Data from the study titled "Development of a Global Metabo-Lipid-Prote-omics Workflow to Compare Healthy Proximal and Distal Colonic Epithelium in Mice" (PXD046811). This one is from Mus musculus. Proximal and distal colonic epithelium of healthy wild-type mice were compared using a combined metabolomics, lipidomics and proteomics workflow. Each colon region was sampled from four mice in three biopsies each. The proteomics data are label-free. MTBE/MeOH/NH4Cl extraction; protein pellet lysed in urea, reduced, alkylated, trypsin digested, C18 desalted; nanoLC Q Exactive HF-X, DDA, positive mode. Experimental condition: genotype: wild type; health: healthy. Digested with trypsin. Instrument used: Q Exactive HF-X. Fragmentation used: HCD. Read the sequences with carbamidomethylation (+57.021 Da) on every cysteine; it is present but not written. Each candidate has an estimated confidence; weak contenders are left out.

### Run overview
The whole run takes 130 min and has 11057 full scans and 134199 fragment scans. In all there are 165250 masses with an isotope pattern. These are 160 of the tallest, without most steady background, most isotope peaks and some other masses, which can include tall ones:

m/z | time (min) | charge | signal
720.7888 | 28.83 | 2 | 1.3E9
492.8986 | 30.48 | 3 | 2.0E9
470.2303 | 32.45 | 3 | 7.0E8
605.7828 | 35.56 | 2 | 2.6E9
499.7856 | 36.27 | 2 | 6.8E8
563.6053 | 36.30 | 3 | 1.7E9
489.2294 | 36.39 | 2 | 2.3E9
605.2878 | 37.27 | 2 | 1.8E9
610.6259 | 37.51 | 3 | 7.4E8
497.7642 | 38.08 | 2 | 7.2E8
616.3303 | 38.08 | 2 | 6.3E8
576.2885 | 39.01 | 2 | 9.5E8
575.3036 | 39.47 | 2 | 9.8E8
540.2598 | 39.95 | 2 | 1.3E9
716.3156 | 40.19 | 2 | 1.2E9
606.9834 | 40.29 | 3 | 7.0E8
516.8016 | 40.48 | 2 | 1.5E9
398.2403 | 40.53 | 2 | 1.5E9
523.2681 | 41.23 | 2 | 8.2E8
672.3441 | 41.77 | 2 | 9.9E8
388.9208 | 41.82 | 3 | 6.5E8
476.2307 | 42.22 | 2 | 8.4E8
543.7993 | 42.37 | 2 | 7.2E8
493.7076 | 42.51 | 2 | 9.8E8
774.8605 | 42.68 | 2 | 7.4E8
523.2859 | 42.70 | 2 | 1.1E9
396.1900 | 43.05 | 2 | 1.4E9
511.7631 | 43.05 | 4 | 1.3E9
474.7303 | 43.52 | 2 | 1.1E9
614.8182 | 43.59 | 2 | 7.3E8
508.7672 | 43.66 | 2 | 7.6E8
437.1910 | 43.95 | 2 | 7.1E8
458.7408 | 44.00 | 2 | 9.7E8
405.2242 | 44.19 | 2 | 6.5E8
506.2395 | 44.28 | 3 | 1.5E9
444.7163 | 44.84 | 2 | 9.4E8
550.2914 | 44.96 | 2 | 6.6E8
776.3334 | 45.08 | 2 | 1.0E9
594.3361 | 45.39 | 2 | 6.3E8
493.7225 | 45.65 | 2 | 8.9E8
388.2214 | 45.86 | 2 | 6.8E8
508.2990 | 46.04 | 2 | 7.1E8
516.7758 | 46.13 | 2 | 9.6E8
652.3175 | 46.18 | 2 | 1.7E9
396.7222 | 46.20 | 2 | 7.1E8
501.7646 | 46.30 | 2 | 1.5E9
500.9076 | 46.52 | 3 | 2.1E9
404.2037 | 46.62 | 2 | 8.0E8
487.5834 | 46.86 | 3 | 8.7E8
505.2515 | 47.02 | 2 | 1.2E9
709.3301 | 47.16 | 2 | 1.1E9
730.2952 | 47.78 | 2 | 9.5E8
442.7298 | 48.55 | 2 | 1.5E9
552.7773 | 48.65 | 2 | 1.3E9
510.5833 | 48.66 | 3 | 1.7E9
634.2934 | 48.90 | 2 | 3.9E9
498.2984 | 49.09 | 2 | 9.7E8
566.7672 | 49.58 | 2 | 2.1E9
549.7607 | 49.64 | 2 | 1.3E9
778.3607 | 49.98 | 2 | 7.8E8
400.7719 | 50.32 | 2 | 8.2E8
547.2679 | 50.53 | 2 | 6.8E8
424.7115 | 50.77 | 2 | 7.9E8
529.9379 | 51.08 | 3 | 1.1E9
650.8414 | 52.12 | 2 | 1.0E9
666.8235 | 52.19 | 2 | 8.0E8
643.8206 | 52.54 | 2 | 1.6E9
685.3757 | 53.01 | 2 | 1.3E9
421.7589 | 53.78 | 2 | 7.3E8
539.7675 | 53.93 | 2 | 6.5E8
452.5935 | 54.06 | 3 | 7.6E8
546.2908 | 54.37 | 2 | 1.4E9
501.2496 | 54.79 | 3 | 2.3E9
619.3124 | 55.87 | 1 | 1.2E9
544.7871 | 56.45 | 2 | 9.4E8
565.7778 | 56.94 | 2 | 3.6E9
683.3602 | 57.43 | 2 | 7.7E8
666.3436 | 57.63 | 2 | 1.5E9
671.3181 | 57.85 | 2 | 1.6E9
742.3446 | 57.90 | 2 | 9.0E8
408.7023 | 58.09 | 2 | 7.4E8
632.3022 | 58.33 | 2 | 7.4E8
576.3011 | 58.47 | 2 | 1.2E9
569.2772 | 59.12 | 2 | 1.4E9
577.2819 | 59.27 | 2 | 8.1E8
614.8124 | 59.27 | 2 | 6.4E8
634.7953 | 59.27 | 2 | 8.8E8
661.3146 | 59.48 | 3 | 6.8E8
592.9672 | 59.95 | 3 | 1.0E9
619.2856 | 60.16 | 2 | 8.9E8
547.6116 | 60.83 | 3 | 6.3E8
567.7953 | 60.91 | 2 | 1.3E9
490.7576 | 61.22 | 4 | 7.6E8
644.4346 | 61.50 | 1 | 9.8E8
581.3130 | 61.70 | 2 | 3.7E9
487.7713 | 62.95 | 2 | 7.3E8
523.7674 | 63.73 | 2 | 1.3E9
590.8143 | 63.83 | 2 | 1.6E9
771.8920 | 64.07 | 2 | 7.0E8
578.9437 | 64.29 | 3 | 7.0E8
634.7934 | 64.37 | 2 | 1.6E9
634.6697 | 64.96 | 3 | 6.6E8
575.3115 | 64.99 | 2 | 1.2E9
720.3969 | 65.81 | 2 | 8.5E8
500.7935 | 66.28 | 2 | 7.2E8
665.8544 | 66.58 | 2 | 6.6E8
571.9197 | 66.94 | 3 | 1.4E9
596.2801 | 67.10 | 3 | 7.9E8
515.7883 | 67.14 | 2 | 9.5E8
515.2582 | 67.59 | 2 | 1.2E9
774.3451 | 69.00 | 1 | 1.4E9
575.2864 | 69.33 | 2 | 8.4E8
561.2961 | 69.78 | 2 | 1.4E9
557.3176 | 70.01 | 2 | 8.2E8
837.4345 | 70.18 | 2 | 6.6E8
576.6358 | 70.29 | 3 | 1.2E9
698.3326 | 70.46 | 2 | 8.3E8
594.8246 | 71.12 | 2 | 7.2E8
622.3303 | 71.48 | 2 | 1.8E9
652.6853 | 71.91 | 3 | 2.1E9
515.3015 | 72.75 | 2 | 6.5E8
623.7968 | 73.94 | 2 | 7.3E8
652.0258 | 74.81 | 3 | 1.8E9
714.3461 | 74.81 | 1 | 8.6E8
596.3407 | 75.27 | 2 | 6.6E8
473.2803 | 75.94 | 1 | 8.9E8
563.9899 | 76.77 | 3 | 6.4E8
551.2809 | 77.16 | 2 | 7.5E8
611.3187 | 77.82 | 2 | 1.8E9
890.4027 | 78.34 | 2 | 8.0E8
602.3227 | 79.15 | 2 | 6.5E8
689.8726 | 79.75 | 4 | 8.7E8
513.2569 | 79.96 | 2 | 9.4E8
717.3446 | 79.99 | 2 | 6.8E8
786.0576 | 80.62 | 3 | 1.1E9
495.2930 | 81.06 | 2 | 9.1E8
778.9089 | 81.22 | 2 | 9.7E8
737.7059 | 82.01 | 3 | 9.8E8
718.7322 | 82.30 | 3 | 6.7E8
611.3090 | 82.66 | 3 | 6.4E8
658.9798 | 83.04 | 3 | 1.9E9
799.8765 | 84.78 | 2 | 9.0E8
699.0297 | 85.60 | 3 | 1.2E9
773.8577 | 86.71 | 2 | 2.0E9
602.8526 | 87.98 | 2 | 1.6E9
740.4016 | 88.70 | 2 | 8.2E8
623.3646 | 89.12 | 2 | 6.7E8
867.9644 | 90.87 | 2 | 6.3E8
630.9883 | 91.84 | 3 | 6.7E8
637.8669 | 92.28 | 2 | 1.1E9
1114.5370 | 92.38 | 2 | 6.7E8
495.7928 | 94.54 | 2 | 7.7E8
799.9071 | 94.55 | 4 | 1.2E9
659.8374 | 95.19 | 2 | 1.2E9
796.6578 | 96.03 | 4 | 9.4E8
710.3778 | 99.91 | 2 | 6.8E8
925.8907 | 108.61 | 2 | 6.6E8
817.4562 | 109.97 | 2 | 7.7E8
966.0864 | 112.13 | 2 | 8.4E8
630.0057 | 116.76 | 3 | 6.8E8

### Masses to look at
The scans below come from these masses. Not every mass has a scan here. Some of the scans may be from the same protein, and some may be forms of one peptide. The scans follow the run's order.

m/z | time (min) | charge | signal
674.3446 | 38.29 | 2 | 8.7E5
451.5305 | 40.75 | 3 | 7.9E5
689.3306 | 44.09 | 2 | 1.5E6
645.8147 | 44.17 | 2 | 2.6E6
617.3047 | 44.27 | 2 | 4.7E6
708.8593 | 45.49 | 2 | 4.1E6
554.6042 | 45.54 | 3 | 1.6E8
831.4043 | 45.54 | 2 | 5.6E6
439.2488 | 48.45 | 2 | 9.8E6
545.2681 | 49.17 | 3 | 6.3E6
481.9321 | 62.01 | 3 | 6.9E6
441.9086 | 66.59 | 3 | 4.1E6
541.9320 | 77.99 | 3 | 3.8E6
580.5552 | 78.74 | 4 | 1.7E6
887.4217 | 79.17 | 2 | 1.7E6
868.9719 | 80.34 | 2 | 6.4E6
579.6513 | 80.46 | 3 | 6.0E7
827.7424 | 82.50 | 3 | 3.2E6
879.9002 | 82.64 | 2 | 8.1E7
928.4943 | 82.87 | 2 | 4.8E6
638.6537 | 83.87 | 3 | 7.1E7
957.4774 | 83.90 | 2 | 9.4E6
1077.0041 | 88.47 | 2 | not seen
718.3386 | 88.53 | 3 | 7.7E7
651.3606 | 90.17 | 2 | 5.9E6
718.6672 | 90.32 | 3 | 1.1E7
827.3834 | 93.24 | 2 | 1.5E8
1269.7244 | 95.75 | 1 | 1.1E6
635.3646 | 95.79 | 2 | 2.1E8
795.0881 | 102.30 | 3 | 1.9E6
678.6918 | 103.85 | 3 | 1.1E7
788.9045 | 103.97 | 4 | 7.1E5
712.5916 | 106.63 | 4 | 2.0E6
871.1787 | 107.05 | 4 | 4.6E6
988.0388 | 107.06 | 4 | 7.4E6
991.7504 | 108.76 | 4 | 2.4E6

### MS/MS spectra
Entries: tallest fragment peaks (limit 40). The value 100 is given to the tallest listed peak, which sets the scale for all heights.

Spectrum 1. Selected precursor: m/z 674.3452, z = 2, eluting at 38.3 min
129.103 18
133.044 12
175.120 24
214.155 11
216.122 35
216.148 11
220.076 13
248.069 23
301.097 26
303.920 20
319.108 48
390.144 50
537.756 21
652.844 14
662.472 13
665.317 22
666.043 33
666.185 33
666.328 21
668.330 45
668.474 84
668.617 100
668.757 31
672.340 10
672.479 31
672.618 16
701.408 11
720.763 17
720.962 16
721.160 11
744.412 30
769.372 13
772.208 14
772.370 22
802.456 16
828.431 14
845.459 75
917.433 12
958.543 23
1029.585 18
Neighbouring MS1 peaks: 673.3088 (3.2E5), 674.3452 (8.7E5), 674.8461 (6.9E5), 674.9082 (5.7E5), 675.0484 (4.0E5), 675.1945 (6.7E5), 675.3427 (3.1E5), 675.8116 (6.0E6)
Explained peaks: {"175.12": "y1", "744.41": "y6", "845.46": "y7", "958.54": "y8", "1029.59": "y9", "248.07": "b2", "319.11": "b3", "390.14": "b4", "537.76": "b10^2+", "828.43": "y7-17", "301.10": "b3-18", "133.04": "a1", "220.08": "a2"}
Possible peptides: {"CSAAITGK(carb)NQVR": "70%", "something else": "30%"}
From: Calcium-activated chloride channel regulator 1 (Clca1, Q9D7Z6), if the peptide is right

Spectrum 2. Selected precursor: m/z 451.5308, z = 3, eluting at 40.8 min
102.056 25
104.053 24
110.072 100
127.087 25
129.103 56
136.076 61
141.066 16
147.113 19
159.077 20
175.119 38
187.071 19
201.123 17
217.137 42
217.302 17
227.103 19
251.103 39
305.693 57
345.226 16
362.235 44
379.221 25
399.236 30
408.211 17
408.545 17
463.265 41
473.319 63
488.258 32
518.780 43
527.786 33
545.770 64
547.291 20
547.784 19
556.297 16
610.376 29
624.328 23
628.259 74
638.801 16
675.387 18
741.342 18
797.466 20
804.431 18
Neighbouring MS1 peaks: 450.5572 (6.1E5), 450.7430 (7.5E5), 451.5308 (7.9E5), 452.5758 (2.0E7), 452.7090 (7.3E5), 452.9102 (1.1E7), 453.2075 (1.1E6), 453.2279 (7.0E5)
Explained peaks: {"175.12": "y1", "102.06": "imm(E)", "104.05": "imm(M)", "110.07": "imm(H)"}
Possible peptides: {"AMSHFSEECVR": "60%", "something else": "40%"}
From: Serine/threonine-protein kinase TBK1 (Tbk1, Q9WUN2), if the peptide is right

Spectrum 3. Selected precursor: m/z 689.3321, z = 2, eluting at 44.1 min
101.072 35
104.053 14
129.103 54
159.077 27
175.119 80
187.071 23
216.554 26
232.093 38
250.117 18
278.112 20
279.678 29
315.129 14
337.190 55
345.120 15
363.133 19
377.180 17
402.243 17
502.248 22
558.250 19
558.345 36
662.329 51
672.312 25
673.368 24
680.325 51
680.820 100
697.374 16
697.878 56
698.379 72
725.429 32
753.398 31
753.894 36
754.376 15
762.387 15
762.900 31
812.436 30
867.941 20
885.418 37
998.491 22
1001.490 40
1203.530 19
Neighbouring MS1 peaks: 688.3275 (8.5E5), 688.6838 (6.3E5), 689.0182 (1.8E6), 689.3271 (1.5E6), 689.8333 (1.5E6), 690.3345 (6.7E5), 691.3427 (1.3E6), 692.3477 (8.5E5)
Explained peaks: {"175.12": "y1", "402.24": "y3", "558.35": "y4", "673.37": "y5", "232.09": "b3", "363.13": "b4", "1203.53": "b11", "885.42": "y7-17", "998.49": "y8-17", "345.12": "b4-18", "680.33": "p-18^2+", "680.82": "p-17^2+", "104.05": "imm(M)"}
Possible peptides: {"SGSMLNDDRLNR": "99%"}
From: Calcium-activated chloride channel regulator 1 (Clca1, Q9D7Z6)

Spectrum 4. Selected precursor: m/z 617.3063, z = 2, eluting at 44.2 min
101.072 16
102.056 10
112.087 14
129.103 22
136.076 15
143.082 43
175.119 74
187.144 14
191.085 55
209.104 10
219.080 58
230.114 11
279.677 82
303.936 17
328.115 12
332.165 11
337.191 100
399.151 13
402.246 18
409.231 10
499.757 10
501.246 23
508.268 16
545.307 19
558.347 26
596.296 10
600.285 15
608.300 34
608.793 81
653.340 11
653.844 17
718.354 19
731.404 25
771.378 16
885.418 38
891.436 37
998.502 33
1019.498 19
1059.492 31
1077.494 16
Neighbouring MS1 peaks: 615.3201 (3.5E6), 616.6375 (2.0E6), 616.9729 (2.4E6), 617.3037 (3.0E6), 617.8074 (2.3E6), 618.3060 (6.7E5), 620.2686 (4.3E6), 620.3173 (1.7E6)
Compared with scan 3, the neutral mass is about 144.05 Da lighter. The peaks in common include scan 3's y1, y3 and y4. Moved by the same mass: that scan's b4 to 219.08 (b2 here), b11 to 1059.49 (b9 here).
Explained peaks: {"175.12": "y1", "402.25": "y3", "558.35": "y4", "337.19": "y5^2+", "508.27": "y8^2+", "219.08": "b2", "332.17": "b3", "1059.49": "b9", "771.38": "y6-17", "885.42": "y7-17", "998.50": "y8-17", "499.76": "y8-17^2+", "191.09": "a2", "608.30": "p-18^2+", "608.79": "p-17^2+", "112.09": "imm(R-17)"}
Possible peptides: {"SMLNDDRLNR": "99%"}
From: Calcium-activated chloride channel regulator 1 (Clca1, Q9D7Z6)

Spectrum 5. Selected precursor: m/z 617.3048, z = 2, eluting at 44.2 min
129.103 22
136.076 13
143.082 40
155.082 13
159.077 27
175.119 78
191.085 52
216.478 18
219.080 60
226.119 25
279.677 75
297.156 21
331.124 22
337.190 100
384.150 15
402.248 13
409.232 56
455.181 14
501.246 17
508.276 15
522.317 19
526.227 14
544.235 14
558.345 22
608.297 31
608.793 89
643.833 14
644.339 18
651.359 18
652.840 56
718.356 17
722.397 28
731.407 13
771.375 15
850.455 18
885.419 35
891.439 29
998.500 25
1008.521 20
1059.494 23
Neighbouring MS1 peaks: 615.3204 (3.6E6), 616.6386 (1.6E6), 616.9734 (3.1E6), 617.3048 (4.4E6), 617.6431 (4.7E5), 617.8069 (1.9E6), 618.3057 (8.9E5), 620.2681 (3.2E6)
The same precursor as scan 4 and at about the same time. The peaks in common include scan 4's b2, b9, y1, y3, y4, y5^2+ and y8^2+.
Explained peaks: {"175.12": "y1", "402.25": "y3", "558.35": "y4", "337.19": "y5^2+", "508.28": "y8^2+", "219.08": "b2", "1059.49": "b9", "771.38": "y6-17", "885.42": "y7-17", "998.50": "y8-17", "191.09": "a2", "608.30": "p-18^2+", "608.79": "p-17^2+"}
Possible peptides: {"SMLNDDRLNR": "99%"}
From: Calcium-activated chloride channel regulator 1 (Clca1, Q9D7Z6)

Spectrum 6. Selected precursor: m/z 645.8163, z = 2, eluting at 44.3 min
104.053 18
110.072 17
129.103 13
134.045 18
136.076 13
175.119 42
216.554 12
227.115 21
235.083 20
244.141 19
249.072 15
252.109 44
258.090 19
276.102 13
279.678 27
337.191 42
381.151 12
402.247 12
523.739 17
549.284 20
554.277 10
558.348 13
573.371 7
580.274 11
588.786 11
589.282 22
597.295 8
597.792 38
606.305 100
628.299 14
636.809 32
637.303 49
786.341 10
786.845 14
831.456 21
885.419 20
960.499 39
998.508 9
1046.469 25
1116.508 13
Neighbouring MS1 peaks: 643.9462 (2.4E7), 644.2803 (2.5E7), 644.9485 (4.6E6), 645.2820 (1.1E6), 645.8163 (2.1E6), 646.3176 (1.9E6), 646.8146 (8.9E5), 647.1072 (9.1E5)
Compared with scan 4, the neutral mass is about 57.02 Da heavier. The peaks in common include that scan's y1, y3, y4 and y5^2+. Shifted by that mass: that scan's b2 to 276.10 (b3 here), b9 to 1116.51 (b10 here).
Explained peaks: {"175.12": "y1", "402.25": "y3", "558.35": "y4", "337.19": "y5^2+", "276.10": "b3", "1116.51": "b10", "885.42": "y7-17", "998.51": "y8-17", "258.09": "b3-18", "636.81": "p-18^2+", "637.30": "p-17^2+", "104.05": "imm(M)"}
Possible peptides: {"GSMLNDDRLNR": "99%"}
From: Calcium-activated chloride channel regulator 1 (Clca1, Q9D7Z6)

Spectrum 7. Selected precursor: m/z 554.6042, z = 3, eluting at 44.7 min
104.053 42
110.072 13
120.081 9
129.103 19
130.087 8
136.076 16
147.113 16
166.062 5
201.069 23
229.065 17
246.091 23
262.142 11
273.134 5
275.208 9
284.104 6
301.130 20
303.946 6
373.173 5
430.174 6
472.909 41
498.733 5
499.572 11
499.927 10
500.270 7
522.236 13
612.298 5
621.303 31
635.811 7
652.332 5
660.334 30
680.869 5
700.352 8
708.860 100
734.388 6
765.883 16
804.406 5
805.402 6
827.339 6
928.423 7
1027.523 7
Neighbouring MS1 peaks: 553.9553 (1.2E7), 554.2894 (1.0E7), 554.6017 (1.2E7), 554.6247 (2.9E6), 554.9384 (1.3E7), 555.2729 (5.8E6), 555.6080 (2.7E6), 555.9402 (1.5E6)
Explained peaks: {"147.11": "y1", "262.14": "y2", "652.33": "y5", "660.33": "y11^2+", "708.86": "y12^2+", "472.91": "y12^3+", "765.88": "y13^2+", "246.09": "b2", "129.10": "y1-18", "130.09": "y1-17", "373.17": "y3-17", "700.35": "y12-17^2+", "229.07": "b2-17", "104.05": "imm(M)", "136.08": "imm(Y)"}
Possible peptides: {"MNPPRPETSYVQDK": "90%"}
From: Calcium-activated chloride channel regulator 1 (Clca1, Q9D7Z6)
Apparently also in the isolation window: FNAHGDANTIVCNTK (3+), giving y4 522.24, y5 621.30, y6 734.39, b8 827.34

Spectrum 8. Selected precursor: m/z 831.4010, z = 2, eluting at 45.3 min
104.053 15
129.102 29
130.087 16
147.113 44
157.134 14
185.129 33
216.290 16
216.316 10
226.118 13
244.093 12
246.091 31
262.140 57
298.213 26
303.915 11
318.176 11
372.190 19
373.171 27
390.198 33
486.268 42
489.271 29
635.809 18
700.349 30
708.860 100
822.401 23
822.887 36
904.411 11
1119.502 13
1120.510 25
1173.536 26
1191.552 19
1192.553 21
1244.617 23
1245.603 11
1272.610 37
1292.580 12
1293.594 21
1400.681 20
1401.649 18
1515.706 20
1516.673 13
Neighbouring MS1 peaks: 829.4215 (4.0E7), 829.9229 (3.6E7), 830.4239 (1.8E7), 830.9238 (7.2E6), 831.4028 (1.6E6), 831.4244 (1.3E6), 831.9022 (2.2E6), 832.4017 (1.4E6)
The same neutral mass as scan 7, at another charge. Recurring here: that scan's b2, y1, y2 and y12^2+.
Explained peaks: {"147.11": "y1", "262.14": "y2", "390.20": "y3", "489.27": "y4", "708.86": "y12^2+", "246.09": "b2", "822.40": "b7", "1173.54": "b10", "1272.61": "b11", "1400.68": "b12", "1515.71": "b13", "129.10": "y1-18", "130.09": "y1-17", "372.19": "y3-18", "373.17": "y3-17", "700.35": "y12-17^2+", "1244.62": "a11", "822.89": "p-17^2+", "244.09": "QD internal", "104.05": "imm(M)"}
Possible peptides: {"MNPPRPETSYVQDK": "90%"}
From: Calcium-activated chloride channel regulator 1 (Clca1, Q9D7Z6)

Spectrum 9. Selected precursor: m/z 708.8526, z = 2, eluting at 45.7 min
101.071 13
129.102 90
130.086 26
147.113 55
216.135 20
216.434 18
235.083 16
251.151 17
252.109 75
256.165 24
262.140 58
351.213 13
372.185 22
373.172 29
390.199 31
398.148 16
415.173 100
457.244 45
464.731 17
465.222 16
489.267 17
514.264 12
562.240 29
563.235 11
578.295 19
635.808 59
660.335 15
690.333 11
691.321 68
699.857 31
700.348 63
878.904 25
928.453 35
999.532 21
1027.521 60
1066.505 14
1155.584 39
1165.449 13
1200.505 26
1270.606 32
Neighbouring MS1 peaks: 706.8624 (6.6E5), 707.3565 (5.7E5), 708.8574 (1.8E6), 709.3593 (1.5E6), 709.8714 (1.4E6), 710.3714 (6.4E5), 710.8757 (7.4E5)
Against scan 8, the neutral mass is about 245.10 Da lighter. Recurring here: scan 8's y1, y2, y3 and y4. Shifted by that mass: that scan's b10 to 928.45 (b8 here), b11 to 1027.52 (b9 here), b12 to 1155.58 (b10 here), b13 to 1270.61 (b11 here).
Explained peaks: {"147.11": "y1", "262.14": "y2", "390.20": "y3", "489.27": "y4", "1066.51": "y9", "660.34": "y11^2+", "351.21": "b3", "928.45": "b8", "464.73": "b8^2+", "1027.52": "b9", "514.26": "b9^2+", "1155.58": "b10", "578.30": "b10^2+", "1270.61": "b11", "635.81": "b11^2+", "129.10": "y1-18", "130.09": "y1-17", "372.19": "y3-18", "373.17": "y3-17", "999.53": "a9", "699.86": "p-18^2+", "700.35": "p-17^2+", "101.07": "imm(Q)"}
Possible peptides: {"PPRPETSYVQDK": "90%"}
From: Calcium-activated chloride channel regulator 1 (Clca1, Q9D7Z6)

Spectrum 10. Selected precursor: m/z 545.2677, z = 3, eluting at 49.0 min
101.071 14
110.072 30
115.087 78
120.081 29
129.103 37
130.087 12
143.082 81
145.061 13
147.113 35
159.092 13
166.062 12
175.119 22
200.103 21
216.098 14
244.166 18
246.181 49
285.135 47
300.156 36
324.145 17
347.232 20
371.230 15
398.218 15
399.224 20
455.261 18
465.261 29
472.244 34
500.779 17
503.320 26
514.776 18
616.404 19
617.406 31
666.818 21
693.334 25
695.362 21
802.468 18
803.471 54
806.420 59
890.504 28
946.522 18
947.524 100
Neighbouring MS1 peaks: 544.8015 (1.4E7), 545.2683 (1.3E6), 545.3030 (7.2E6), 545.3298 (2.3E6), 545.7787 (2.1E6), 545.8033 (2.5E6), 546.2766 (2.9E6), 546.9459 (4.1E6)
Explained peaks: {"147.11": "y1", "244.17": "y2", "455.26": "y4", "324.15": "b2", "129.10": "y1-18", "130.09": "y1-17", "101.07": "imm(Q)", "110.07": "imm(H)", "120.08": "imm(F)", "159.09": "imm(W)"}
Possible peptides: {"WHQTADFGHVPNPK": "90%"}
From: Sialate O-acetylesterase (Siae, P70665)
Apparently also in the isolation window: AAGSGELGVTVK (2+), giving b2 143.08, b3 200.10, y2 246.18, y3 347.23, y5 503.32, y6 616.40, y8 802.47, y10 946.52

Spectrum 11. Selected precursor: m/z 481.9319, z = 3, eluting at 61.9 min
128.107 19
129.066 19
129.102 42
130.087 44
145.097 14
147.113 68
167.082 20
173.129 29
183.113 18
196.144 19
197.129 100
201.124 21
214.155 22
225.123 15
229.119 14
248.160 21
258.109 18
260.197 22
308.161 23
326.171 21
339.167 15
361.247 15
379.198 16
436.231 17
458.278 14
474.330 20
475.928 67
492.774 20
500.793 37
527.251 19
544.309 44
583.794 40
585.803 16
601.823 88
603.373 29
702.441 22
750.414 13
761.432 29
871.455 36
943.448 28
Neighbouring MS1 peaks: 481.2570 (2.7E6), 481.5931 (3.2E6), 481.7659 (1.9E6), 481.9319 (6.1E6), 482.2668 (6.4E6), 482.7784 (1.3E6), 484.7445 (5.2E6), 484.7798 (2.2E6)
Explained peaks: {"147.11": "y1", "260.20": "y2", "500.79": "y9^2+", "544.31": "y10^2+", "601.82": "y11^2+", "129.10": "y1-18", "130.09": "y1-17", "225.12": "b2-17", "339.17": "b3-18", "527.25": "b10-18^2+", "583.79": "b11-18^2+", "214.16": "a2", "475.93": "p-18^3+", "129.07": "GA internal", "201.12": "LN(deam)-28 internal", "229.12": "LN(deam) internal"}
Possible peptides: {"QLN(deam)SGADRDLLIK": "90%"}
From: Calcium-activated chloride channel regulator 1 (Clca1, Q9D7Z6)

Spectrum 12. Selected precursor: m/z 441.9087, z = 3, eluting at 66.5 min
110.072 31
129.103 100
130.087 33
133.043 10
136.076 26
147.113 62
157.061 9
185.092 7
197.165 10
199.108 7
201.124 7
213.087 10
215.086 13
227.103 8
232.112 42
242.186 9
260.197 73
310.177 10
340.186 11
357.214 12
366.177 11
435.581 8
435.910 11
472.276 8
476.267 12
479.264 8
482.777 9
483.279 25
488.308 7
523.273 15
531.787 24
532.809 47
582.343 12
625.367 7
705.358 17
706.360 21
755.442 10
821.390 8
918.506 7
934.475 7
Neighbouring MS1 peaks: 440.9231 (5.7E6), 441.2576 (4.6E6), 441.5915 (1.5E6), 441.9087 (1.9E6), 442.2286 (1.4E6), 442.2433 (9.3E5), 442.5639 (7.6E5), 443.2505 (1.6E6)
Explained peaks: {"147.11": "y1", "310.18": "y2", "476.27": "y8^2+", "532.81": "y9^2+", "582.34": "y10^2+", "129.10": "y1-18", "130.09": "y1-17", "133.04": "a1", "232.11": "a2", "136.08": "imm(Y)"}
Possible peptides: {"CVIDRVTGLYK": "99%"}
From: Calcium-activated chloride channel regulator 1 (Clca1, Q9D7Z6)

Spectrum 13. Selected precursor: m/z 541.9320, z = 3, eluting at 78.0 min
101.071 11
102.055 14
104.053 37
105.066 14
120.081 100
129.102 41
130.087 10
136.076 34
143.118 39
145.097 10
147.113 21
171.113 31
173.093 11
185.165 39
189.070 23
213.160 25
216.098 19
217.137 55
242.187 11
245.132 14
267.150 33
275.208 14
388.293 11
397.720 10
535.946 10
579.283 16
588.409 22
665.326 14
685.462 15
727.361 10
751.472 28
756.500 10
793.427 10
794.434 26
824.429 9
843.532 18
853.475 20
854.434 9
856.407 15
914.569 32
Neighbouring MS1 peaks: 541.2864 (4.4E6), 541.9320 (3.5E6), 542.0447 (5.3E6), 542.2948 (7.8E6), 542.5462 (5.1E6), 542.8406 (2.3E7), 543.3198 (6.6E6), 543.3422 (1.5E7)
Explained peaks: {"147.11": "y1", "824.43": "y7", "579.28": "y10^2+", "665.33": "y12^2+", "129.10": "y1-18", "130.09": "y1-17", "267.15": "a2", "120.08": "imm(F)", "136.08": "imm(Y)"}
Possible peptides: {"FFTAFDAN(deam)GRYSVK": "55%", "something else": "45%"}
From: Calcium-activated chloride channel regulator 1 (Clca1, Q9D7Z6), if the peptide is right

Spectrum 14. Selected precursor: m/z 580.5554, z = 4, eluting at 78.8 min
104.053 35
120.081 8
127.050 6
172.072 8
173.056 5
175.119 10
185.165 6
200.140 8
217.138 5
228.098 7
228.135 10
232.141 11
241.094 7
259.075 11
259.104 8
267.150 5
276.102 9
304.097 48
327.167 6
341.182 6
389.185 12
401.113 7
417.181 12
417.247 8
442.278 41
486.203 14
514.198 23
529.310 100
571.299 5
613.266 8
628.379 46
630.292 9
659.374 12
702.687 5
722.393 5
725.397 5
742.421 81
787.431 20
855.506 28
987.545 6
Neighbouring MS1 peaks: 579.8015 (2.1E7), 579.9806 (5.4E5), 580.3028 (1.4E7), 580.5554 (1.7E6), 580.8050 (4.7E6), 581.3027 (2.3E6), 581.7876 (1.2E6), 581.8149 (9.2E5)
Explained peaks: -
Possible peptides: unknown

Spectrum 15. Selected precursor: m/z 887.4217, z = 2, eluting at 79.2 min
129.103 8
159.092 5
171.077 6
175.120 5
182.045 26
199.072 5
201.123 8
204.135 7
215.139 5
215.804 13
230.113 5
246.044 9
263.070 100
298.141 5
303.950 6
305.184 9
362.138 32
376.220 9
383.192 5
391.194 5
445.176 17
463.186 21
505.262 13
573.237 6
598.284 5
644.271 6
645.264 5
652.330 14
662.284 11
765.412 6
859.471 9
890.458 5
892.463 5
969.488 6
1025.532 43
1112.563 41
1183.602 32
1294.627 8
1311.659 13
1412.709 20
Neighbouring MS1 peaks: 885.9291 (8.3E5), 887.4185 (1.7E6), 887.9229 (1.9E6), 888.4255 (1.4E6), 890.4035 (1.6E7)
Explained peaks: {"204.14": "y2", "305.18": "y3", "376.22": "y4", "505.26": "y5", "652.33": "y6", "765.41": "y7", "1025.53": "y9", "1112.56": "y10", "1183.60": "y11", "1311.66": "y12", "1412.71": "y13", "263.07": "b2", "362.14": "b3", "463.19": "b4", "662.28": "b6", "129.10": "y1-18", "1294.63": "y12-17", "199.07": "b2-64", "298.14": "b3-64", "445.18": "b4-18", "573.24": "b5-18", "598.28": "b6-64", "644.27": "b6-18", "201.12": "VT internal", "230.11": "TQ internal"}
Possible peptides: {"DM(ox)VTQASPYLFEATGK": "99%"}
From: Calcium-activated chloride channel regulator 1 (Clca1, Q9D7Z6)

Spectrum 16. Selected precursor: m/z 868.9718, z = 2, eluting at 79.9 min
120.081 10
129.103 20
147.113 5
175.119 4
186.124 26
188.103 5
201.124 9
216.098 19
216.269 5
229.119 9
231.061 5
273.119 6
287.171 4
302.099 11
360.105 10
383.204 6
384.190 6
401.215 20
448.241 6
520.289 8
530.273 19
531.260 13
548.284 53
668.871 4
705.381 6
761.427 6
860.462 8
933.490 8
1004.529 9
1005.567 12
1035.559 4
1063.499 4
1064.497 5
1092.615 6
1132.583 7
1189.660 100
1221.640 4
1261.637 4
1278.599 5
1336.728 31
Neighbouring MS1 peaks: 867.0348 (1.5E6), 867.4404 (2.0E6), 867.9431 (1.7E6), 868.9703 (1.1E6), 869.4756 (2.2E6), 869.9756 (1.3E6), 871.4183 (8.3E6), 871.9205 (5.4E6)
Explained peaks: {"175.12": "y1", "1005.57": "y9", "1092.62": "y10", "1189.66": "y11", "1336.73": "y12", "668.87": "y12^2+", "761.43": "y14^2+", "216.10": "b2", "273.12": "b3", "401.22": "b4", "548.28": "b5", "383.20": "b4-18", "384.19": "b4-17", "530.27": "b5-18", "531.26": "b5-17", "188.10": "a2", "520.29": "a5", "860.46": "p-17^2+", "186.12": "GK internal", "201.12": "VT internal", "287.17": "TGK internal", "120.08": "imm(F)"}
Possible peptides: {"NTGKFPSPVTVYASIR": "90%"}
From: Calcium-activated chloride channel regulator 1 (Clca1, Q9D7Z6)

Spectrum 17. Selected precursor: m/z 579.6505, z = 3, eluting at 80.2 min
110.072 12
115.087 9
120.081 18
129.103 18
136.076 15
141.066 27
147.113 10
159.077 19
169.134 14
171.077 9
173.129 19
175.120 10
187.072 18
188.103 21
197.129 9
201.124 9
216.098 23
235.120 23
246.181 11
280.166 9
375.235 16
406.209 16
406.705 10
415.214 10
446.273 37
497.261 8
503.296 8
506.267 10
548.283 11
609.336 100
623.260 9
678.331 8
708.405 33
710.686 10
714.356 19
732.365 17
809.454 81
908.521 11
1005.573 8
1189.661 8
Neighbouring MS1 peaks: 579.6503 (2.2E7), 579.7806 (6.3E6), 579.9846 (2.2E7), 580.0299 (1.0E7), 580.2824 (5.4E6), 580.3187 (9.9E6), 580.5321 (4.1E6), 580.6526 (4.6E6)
Same neutral mass as scan 16, at another charge and at about the same time. Shared peaks include scan 16's b2, b5, y1, y9 and y11.
Explained peaks: {"175.12": "y1", "375.24": "y3", "446.27": "y4", "609.34": "y5", "708.41": "y6", "809.45": "y7", "908.52": "y8", "1005.57": "y9", "503.30": "y9^2+", "1189.66": "y11", "216.10": "b2", "548.28": "b5", "732.37": "b7", "415.21": "b8^2+", "714.36": "b7-18", "406.21": "b8-18^2+", "406.71": "b8-17^2+", "506.27": "b10-18^2+", "188.10": "a2", "141.07": "TG-18 internal", "159.08": "TG internal", "169.13": "PV-28 internal", "173.13": "VT-28 internal", "197.13": "PV internal", "201.12": "VT internal", "120.08": "imm(F)", "136.08": "imm(Y)"}
Possible peptides: {"NTGKFPSPVTVYASIR": "99%"}
From: Calcium-activated chloride channel regulator 1 (Clca1, Q9D7Z6)

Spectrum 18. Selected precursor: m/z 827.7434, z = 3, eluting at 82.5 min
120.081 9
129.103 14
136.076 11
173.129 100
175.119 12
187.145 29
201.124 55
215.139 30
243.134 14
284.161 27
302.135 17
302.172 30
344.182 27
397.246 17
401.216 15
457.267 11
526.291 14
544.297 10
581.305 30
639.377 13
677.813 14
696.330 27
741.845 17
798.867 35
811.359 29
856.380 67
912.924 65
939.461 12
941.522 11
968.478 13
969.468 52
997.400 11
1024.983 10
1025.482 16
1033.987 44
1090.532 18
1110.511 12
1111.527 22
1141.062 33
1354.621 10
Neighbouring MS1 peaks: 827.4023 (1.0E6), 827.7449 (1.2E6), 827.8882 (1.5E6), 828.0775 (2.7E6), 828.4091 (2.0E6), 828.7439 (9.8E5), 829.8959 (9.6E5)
Explained peaks: {"175.12": "y1", "581.31": "y5", "696.33": "y6", "811.36": "y7", "939.46": "y8", "1354.62": "y13", "677.81": "y13^2+", "741.85": "y15^2+", "798.87": "y16^2+", "856.38": "y17^2+", "912.92": "y18^2+", "969.47": "y19^2+", "1033.99": "y20^2+", "1090.53": "y21^2+", "1141.06": "y22^2+", "201.12": "b2", "302.17": "b3", "544.30": "b5", "1024.98": "y20-18^2+", "1025.48": "y20-17^2+", "284.16": "b3-18", "397.25": "b4-18", "526.29": "b5-18", "639.38": "b6-18", "173.13": "a2", "187.15": "TL-28 internal", "215.14": "TL internal", "243.13": "LE internal", "344.18": "TLE internal", "457.27": "TLEL internal", "136.08": "imm(Y)"}
Possible peptides: {"TVTLELLDNGAGADATKN(deam)DGVYSR": "99%"}
From: Calcium-activated chloride channel regulator 1 (Clca1, Q9D7Z6)

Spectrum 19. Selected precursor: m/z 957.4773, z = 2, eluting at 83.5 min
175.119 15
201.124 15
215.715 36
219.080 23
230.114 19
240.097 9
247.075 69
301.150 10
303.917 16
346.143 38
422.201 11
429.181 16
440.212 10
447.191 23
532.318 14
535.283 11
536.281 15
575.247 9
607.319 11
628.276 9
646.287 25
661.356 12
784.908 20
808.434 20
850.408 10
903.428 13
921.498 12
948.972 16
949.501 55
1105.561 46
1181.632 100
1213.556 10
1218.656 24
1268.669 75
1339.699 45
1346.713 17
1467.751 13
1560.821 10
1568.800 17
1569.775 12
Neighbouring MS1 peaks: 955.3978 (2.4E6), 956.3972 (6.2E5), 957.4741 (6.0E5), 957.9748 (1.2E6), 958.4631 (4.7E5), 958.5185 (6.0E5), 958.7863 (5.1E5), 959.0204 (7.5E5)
Explained peaks: {"175.12": "y1", "532.32": "y5", "661.36": "y6", "808.43": "y7", "921.50": "y8", "1181.63": "y10", "1268.67": "y11", "1339.70": "y12", "1467.75": "y13", "1568.80": "y14", "784.91": "y14^2+", "247.08": "b2", "346.14": "b3", "447.19": "b4", "575.25": "b5", "646.29": "b6", "429.18": "b4-18", "628.28": "b6-18", "219.08": "a2", "948.97": "p-17^2+", "201.12": "VT internal", "230.11": "TQ internal", "301.15": "TQA internal"}
Possible peptides: {"DMVTQASPYLFEATGKR": "99%"}
From: Calcium-activated chloride channel regulator 1 (Clca1, Q9D7Z6)

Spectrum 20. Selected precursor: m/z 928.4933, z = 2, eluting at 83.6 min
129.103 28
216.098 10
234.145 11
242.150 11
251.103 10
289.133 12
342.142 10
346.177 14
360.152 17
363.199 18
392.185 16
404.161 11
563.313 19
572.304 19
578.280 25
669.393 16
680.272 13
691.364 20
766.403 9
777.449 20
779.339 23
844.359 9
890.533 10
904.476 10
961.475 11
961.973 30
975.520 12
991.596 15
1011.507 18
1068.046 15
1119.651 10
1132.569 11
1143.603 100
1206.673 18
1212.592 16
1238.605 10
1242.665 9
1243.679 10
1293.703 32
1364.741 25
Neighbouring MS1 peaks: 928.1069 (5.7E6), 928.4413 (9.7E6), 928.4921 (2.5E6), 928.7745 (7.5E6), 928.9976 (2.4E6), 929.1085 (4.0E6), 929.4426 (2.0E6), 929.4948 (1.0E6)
Explained peaks: {"363.20": "y3", "563.31": "y5", "777.45": "y7", "890.53": "y8", "1206.67": "y11", "1293.70": "y12", "1364.74": "y13", "251.10": "b2", "346.18": "b3-18"}
Possible peptides: {"YSIQASSQTLTLTVTSR": "99%"}
From: Calcium-activated chloride channel regulator 1 (Clca1, Q9D7Z6)
Apparently also in the isolation window: GSNTCELVFEDCKVPAANVLSQESK (3+), giving y2 234.15, b4 360.15, y5 578.28, y6 691.36, y8 904.48, y9 975.52, y11 1143.60, y12 1242.67

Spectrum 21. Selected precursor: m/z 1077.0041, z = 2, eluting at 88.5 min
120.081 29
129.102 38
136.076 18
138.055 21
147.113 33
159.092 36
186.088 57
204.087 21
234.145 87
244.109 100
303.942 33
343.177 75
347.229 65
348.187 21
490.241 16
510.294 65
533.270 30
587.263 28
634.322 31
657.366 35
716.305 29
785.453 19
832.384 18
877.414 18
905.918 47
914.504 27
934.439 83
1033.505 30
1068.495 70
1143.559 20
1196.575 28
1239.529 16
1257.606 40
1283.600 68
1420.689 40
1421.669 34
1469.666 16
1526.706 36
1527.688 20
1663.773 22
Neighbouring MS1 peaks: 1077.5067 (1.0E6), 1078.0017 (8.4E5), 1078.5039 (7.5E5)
Explained peaks: {"147.11": "y1", "234.15": "y2", "347.23": "y3", "510.29": "y4", "657.37": "y5", "785.45": "y6", "914.50": "y7", "1143.56": "y9", "1257.61": "y10", "1420.69": "y11", "1663.77": "y13", "832.38": "y13^2+", "905.92": "y14^2+", "244.11": "b2", "343.18": "b3", "490.24": "b4", "1239.53": "b10", "129.10": "y1-18", "587.26": "b5-17", "716.31": "b6-17", "1068.50": "p-17^2+", "120.08": "imm(F)", "136.08": "imm(Y)", "159.09": "imm(W)"}
Possible peptides: {"WGVFNEYNNDEKFYLSK": "99%"}
From: Calcium-activated chloride channel regulator 1 (Clca1, Q9D7Z6)

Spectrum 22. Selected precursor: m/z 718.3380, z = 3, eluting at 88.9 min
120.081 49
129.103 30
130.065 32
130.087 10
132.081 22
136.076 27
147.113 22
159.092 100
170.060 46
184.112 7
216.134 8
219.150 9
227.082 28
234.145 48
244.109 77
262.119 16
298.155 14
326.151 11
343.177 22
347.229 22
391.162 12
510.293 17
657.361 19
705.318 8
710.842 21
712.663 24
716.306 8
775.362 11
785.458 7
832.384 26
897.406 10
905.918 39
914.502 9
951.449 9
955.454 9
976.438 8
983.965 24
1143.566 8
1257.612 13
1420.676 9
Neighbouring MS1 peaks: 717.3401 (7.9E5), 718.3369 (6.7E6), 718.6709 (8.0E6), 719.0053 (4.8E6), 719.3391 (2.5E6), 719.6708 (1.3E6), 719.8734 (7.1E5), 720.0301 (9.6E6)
Same neutral mass as scan 21, at another charge and at about the same time. Shared peaks include that scan's y5, y6, y7, y9, y10, y11, y13^2+ and y14^2+.
Explained peaks: {"147.11": "y1", "234.15": "y2", "347.23": "y3", "510.29": "y4", "657.36": "y5", "785.46": "y6", "914.50": "y7", "1143.57": "y9", "1257.61": "y10", "1420.68": "y11", "710.84": "y11^2+", "775.36": "y12^2+", "832.38": "y13^2+", "905.92": "y14^2+", "955.45": "y15^2+", "983.97": "y16^2+", "244.11": "b2", "343.18": "b3", "129.10": "y1-18", "130.09": "y1-17", "216.13": "y2-18", "897.41": "y14-17^2+", "716.31": "b6-17", "712.66": "p-17^3+", "262.12": "FN internal", "391.16": "FNE internal", "120.08": "imm(F)", "136.08": "imm(Y)", "159.09": "imm(W)"}
Possible peptides: {"WGVFNEYNNDEKFYLSK": "99%"}
From: Calcium-activated chloride channel regulator 1 (Clca1, Q9D7Z6)

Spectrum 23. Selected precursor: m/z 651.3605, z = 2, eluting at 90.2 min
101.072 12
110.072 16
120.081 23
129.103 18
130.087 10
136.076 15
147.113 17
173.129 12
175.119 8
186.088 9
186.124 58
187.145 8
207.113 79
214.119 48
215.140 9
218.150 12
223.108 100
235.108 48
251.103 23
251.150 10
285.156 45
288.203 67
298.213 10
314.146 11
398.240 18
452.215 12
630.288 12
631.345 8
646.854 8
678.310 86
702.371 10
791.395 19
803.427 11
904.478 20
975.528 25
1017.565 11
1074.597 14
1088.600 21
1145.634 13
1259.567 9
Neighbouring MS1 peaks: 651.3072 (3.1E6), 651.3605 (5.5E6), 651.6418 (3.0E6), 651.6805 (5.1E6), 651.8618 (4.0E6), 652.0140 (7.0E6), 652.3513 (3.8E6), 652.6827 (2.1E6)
Explained peaks: {"147.11": "y1", "452.22": "y3", "678.31": "y5", "791.40": "y6", "904.48": "y7", "1017.57": "y8", "1088.60": "y9", "214.12": "b2", "285.16": "b3", "398.24": "b4", "129.10": "y1-18", "130.09": "y1-17", "186.12": "a2", "298.21": "AIL internal"}
Possible peptides: {"NVAILIPESW(diox)K": "90%"}
From: Calcium-activated chloride channel regulator 1 (Clca1, Q9D7Z6)

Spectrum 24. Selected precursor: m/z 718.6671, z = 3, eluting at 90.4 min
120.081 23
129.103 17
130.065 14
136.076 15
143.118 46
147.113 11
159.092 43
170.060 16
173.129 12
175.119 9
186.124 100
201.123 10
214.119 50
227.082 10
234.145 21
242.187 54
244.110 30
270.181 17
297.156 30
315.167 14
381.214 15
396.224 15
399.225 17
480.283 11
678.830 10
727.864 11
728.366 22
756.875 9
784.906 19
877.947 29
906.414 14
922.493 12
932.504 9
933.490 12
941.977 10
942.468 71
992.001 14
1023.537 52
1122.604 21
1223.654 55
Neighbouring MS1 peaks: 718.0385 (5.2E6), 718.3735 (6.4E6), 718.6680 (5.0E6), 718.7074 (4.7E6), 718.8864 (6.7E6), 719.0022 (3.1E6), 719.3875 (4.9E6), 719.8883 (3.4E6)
Explained peaks: {"147.11": "y1", "234.15": "y2", "906.41": "y14^2+", "244.11": "b2", "129.10": "y1-18", "120.08": "imm(F)", "136.08": "imm(Y)", "159.09": "imm(W)"}
Possible peptides: {"WGVFN(deam)EYNNDEKFYLSK": "30%", "WGVFNEYN(deam)NDEKFYLSK": "25%", "WGVFNEYNN(deam)DEKFYLSK": "25%", "something else": "20%"}
Positional isomers that this scan does not fully resolve.
From: Calcium-activated chloride channel regulator 1 (Clca1, Q9D7Z6), if the peptide is right

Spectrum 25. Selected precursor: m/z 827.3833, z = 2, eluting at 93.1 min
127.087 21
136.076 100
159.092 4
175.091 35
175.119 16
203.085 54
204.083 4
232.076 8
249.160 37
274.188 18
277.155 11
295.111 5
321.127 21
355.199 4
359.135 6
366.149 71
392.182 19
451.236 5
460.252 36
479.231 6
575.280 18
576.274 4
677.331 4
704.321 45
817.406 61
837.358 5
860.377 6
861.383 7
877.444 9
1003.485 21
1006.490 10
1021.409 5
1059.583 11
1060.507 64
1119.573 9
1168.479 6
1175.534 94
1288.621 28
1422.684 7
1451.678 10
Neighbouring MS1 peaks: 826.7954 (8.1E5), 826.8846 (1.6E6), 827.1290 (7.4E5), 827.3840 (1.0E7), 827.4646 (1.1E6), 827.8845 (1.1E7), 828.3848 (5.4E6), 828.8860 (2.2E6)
Explained peaks: {"175.12": "y1", "274.19": "y2", "460.25": "y4", "575.28": "y5", "704.32": "y6", "817.41": "y7", "1003.49": "y8", "1060.51": "y9", "1175.53": "y10", "1288.62": "y11", "1451.68": "y12", "203.09": "b2", "366.15": "b3", "479.23": "b4", "837.36": "b7", "175.09": "a2", "451.24": "a4", "249.16": "YI-28 internal", "277.16": "YI internal", "295.11": "MY internal", "359.14": "DGW internal", "392.18": "YID internal", "136.08": "imm(Y)", "159.09": "imm(W)"}
Possible peptides: {"AMYIDGWIEDGEVR": "99%"}
From: Calcium-activated chloride channel regulator 1 (Clca1, Q9D7Z6)

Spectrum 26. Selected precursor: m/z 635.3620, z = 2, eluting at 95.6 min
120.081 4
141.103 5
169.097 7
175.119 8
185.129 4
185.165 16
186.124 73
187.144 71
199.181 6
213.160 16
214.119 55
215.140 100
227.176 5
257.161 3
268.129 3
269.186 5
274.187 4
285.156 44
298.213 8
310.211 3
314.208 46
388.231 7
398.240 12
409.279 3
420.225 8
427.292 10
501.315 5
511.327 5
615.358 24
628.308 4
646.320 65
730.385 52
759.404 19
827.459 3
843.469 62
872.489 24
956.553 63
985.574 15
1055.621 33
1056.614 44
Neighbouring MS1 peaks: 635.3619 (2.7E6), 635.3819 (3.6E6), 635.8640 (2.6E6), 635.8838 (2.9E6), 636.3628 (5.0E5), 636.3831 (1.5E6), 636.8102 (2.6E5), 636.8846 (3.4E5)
Relative to scan 23, this peptide measures about 32.00 Da lighter. The peaks in common include that scan's b2, b3 and b4. Shifted by that mass: that scan's y3 to 420.23, y5 to 646.32, y6 to 759.40, y7 to 872.49, y8 to 985.57.
Explained peaks: {"420.23": "y3", "646.32": "y5", "759.40": "y6", "872.49": "y7", "985.57": "y8", "1056.61": "y9", "214.12": "b2", "285.16": "b3", "398.24": "b4", "511.33": "b5", "628.31": "y5-18", "268.13": "b3-17", "186.12": "a2", "257.16": "a3", "298.21": "AIL internal"}
Possible peptides: {"NVAILIPESWK": "99%"}
From: Calcium-activated chloride channel regulator 1 (Clca1, Q9D7Z6)

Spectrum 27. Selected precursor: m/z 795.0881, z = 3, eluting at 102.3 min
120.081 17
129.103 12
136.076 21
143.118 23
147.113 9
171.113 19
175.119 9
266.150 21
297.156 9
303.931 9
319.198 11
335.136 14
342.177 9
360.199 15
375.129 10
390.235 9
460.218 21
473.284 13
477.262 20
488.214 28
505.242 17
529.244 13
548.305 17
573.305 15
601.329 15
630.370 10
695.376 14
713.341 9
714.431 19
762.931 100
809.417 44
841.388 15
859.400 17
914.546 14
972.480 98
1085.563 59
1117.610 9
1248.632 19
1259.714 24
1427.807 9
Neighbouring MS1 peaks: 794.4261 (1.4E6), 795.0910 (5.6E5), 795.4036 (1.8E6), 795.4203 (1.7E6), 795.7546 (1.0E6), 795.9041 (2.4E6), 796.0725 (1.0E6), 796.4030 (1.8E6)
Explained peaks: {"175.12": "y1", "360.20": "y3", "473.28": "y4", "714.43": "y6", "914.55": "y8", "1259.71": "y11", "1427.81": "y13", "762.93": "y14^2+", "859.40": "b8", "841.39": "b8-18", "266.15": "PPA internal", "297.16": "AQP internal", "529.24": "PMTAQ internal", "120.08": "imm(F)"}
Possible peptides: {"QTTPMTAQPPAPTFSLLQIGQR": "90%"}
From: Calcium-activated chloride channel regulator 1 (Clca1, Q9D7Z6)

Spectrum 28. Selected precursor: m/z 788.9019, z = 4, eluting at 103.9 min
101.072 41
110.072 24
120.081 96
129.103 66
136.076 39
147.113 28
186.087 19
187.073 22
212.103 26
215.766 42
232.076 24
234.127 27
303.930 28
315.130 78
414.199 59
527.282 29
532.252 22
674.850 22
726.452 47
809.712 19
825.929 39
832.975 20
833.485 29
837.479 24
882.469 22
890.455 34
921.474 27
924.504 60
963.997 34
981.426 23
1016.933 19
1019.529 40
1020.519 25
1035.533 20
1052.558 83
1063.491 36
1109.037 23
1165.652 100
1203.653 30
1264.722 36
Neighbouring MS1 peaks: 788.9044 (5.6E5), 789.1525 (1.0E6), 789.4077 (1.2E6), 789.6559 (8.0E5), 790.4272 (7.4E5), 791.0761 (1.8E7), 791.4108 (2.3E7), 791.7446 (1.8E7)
Explained peaks: {"147.11": "y1", "882.47": "y7", "1019.53": "y8", "1203.65": "y10", "527.28": "y13^3+", "825.93": "y14^2+", "890.46": "y15^2+", "964.00": "y16^2+", "809.71": "y20^3+", "726.45": "b7", "129.10": "y1-18", "315.13": "EAN internal", "110.07": "imm(H)", "120.08": "imm(F)", "136.08": "imm(Y)"}
Possible peptides: {"LKGVLTNPNCEFEANYVAIHTLATWYK": "90%"}
From: Protein O-GlcNAcase (Oga, Q9EQQ9)

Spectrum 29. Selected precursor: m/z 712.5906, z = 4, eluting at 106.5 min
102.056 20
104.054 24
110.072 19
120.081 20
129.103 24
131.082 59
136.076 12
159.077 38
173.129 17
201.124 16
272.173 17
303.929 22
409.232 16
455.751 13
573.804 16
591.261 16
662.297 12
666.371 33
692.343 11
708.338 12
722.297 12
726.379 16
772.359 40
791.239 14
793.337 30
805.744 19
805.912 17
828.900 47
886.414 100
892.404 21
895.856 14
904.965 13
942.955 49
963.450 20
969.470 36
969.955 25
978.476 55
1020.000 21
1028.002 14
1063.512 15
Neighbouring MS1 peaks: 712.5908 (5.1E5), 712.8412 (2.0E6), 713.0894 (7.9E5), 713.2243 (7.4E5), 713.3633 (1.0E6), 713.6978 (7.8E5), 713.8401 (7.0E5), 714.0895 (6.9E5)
Explained peaks: {"272.17": "y2", "409.23": "y3", "666.37": "y6", "455.75": "y8^2+", "692.34": "y12^2+", "772.36": "y13^2+", "828.90": "y14^2+", "886.41": "y15^2+", "942.96": "y16^2+", "978.48": "y17^2+", "1028.00": "y18^2+", "591.26": "b5", "722.30": "b6", "793.34": "b7", "892.40": "b8", "963.45": "b9", "969.47": "y17-18^2+", "969.96": "y17-17^2+", "708.34": "p-17^4+", "173.13": "SI-28 internal", "201.12": "SI internal", "662.30": "PNTFMA internal", "104.05": "imm(M)", "110.07": "imm(H)", "120.08": "imm(F)"}
Possible peptides: {"MPNTFMAVAIDLCDRDSPFGSIHPR": "98%"}
From: Sialate O-acetylesterase (Siae, P70665)

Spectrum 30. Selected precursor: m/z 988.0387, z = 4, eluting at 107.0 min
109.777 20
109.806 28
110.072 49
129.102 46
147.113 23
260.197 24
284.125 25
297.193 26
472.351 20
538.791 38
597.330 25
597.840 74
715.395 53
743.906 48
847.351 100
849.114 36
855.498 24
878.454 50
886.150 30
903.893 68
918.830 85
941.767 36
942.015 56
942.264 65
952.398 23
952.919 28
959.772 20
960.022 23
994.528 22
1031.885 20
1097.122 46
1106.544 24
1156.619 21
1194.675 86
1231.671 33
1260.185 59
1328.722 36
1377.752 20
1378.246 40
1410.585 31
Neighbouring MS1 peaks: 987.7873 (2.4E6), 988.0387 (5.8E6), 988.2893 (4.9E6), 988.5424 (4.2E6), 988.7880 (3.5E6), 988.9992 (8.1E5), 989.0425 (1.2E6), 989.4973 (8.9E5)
Explained peaks: {"147.11": "y1", "260.20": "y2", "472.35": "y4", "855.50": "y8", "1194.68": "y11", "597.84": "y11^2+", "1097.12": "y19^2+", "1231.67": "y22^2+", "1260.19": "y23^2+", "1328.72": "y24^2+", "886.15": "y24^3+", "1156.62": "y32^3+", "849.11": "b24^3+", "1378.25": "b26^2+", "994.53": "b28^3+", "129.10": "y1-18", "878.45": "b9-17", "110.07": "imm(H)"}
Possible peptides: {"AAPAK(carb)GENLSLVVHGPGDIRLENYPIPELGPNDVLLK": "30%", "(carb)-AAPAKGENLSLVVHGPGDIRLENYPIPELGPNDVLLK": "5%", "something else": "65%"}
Positional isomers that this scan does not fully resolve.
From: Sorbitol dehydrogenase (Sord, Q64442), if the peptide is right

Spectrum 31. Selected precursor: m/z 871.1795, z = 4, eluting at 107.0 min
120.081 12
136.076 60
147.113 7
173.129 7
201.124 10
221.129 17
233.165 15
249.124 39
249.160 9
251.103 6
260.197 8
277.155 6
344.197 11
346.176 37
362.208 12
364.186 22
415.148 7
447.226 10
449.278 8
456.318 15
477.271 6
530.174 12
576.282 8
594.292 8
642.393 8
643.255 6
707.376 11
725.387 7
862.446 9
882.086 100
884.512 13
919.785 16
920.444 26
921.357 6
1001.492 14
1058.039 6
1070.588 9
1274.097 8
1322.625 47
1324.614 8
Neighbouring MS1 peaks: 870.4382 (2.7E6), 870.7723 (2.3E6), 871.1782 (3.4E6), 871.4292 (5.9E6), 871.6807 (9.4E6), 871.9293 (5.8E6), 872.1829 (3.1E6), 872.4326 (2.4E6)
Explained peaks: {"147.11": "y1", "260.20": "y2", "456.32": "y4", "884.51": "y8", "1070.59": "y9", "862.45": "y14^2+", "1001.49": "y16^2+", "1058.04": "y17^2+", "1274.10": "y21^2+", "1322.63": "y22^2+", "882.09": "y22^3+", "919.79": "y23^3+", "201.12": "b2", "364.19": "b3", "477.27": "b4", "725.39": "b6", "346.18": "b3-18", "707.38": "b6-18", "173.13": "a2", "449.28": "a4", "221.13": "TF-28 internal", "249.12": "TF internal", "249.16": "YL-28 internal", "251.10": "SY internal", "277.16": "YL internal", "344.20": "LTF-18 internal", "362.21": "LTF internal", "415.15": "PSDD internal", "530.17": "PSDDD internal", "643.26": "PSDDDI internal", "120.08": "imm(F)", "136.08": "imm(Y)"}
Possible peptides: {"LSYLTFIPSDDDIYDCKVEHWGLEEPVLK": "99%"}
From: H-2 class II histocompatibility antigen, A-B alpha chain (H2-Aa, P14434) (or a close relative)

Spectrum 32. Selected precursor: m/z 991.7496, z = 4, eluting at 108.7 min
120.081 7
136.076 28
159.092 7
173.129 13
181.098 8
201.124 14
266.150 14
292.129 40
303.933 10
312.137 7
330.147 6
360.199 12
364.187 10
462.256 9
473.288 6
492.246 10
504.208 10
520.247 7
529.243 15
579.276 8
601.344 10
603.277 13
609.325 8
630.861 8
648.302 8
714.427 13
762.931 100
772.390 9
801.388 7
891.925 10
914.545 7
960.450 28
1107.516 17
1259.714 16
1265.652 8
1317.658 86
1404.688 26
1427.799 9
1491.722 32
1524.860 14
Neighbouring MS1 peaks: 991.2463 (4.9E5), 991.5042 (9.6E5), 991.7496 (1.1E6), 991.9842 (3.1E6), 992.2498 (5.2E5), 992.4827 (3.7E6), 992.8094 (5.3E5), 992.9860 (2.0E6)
Explained peaks: {"360.20": "y3", "473.29": "y4", "601.34": "y5", "714.43": "y6", "914.55": "y8", "1259.71": "y11", "1427.80": "y13", "1524.86": "y14", "762.93": "y14^2+", "504.21": "b4", "603.28": "b5", "266.15": "PPA internal", "312.14": "TPM-18 internal", "330.15": "TPM internal", "529.24": "PMTAQ internal", "120.08": "imm(F)", "159.09": "imm(W)"}
Possible peptides: {"STWEVIQESEDFKQTTPMTAQPPAPTFSLLQIGQR as its M+2 isotope": "85%", "something else": "15%"}
From: Calcium-activated chloride channel regulator 1 (Clca1, Q9D7Z6)

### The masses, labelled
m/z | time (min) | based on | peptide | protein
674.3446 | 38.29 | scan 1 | CSAAITGK(carb)NQVR (uncertain) | Clca1, if the peptide is right
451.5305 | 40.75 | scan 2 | AMSHFSEECVR (uncertain) | Tbk1, if the peptide is right
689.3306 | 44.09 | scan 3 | SGSMLNDDRLNR | Clca1
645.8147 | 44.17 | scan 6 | GSMLNDDRLNR | Clca1
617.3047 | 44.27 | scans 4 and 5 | SMLNDDRLNR | Clca1
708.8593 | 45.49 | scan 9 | PPRPETSYVQDK | Clca1
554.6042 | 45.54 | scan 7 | MNPPRPETSYVQDK | Clca1
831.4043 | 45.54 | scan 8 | MNPPRPETSYVQDK | Clca1
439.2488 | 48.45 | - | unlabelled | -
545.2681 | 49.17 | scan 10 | WHQTADFGHVPNPK | Siae
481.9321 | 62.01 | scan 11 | QLN(deam)SGADRDLLIK | Clca1
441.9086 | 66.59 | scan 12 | CVIDRVTGLYK | Clca1
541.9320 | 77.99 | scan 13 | FFTAFDAN(deam)GRYSVK (uncertain) | Clca1, if the peptide is right
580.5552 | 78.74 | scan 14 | unlabelled | -
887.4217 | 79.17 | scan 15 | DM(ox)VTQASPYLFEATGK | Clca1
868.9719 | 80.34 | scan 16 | NTGKFPSPVTVYASIR | Clca1
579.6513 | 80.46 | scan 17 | NTGKFPSPVTVYASIR | Clca1
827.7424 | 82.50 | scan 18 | TVTLELLDNGAGADATKN(deam)DGVYSR | Clca1
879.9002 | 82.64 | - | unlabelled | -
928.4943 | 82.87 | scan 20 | YSIQASSQTLTLTVTSR | Clca1
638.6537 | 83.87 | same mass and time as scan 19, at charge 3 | DMVTQASPYLFEATGKR | Clca1
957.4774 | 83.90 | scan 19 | DMVTQASPYLFEATGKR | Clca1
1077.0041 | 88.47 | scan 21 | WGVFNEYNNDEKFYLSK | Clca1
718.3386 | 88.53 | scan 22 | WGVFNEYNNDEKFYLSK | Clca1
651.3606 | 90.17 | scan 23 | NVAILIPESW(diox)K | Clca1
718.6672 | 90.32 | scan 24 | WGVFN(deam)EYNNDEKFYLSK (only a guess) | Clca1, if the peptide is right
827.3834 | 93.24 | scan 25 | AMYIDGWIEDGEVR | Clca1
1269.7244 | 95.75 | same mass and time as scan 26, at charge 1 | NVAILIPESWK | Clca1
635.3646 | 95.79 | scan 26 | NVAILIPESWK | Clca1
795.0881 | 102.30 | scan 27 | QTTPMTAQPPAPTFSLLQIGQR | Clca1
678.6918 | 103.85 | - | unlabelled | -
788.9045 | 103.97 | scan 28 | LKGVLTNPNCEFEANYVAIHTLATWYK | Oga
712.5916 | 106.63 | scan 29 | MPNTFMAVAIDLCDRDSPFGSIHPR | Siae
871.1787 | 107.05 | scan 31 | LSYLTFIPSDDDIYDCKVEHWGLEEPVLK | H2-Aa (or a close relative)
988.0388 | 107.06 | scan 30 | AAPAK(carb)GENLSLVVHGPGDIRLENYPIPELGPNDVLLK (only a guess) | Sord, if the peptide is right
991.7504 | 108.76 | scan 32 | STWEVIQESEDFKQTTPMTAQPPAPTFSLLQIGQR as its M+2 isotope | Clca1

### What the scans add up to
- Scans 3, 4, 5, 6, 7, 8, 9, 11, 12, 15, 16, 17, 18, 19, 20, 21, 22, 23, 25, 26, 27 and 32: 17 peptides of Calcium-activated chloride channel regulator 1 (Clca1, Q9D7Z6). These scans cover residues 55-71, 76-86, 163-179, 211-221, 272-306, 315-326, 362-374, 567-583, 601-616, 638-661 and 696-723 of its 913 residues. Scans 1, 13 and 24 may belong here too.
- Scans 10 and 29: 2 peptides of Sialate O-acetylesterase (Siae, P70665). These scans cover residues 367-405 of its 541 residues.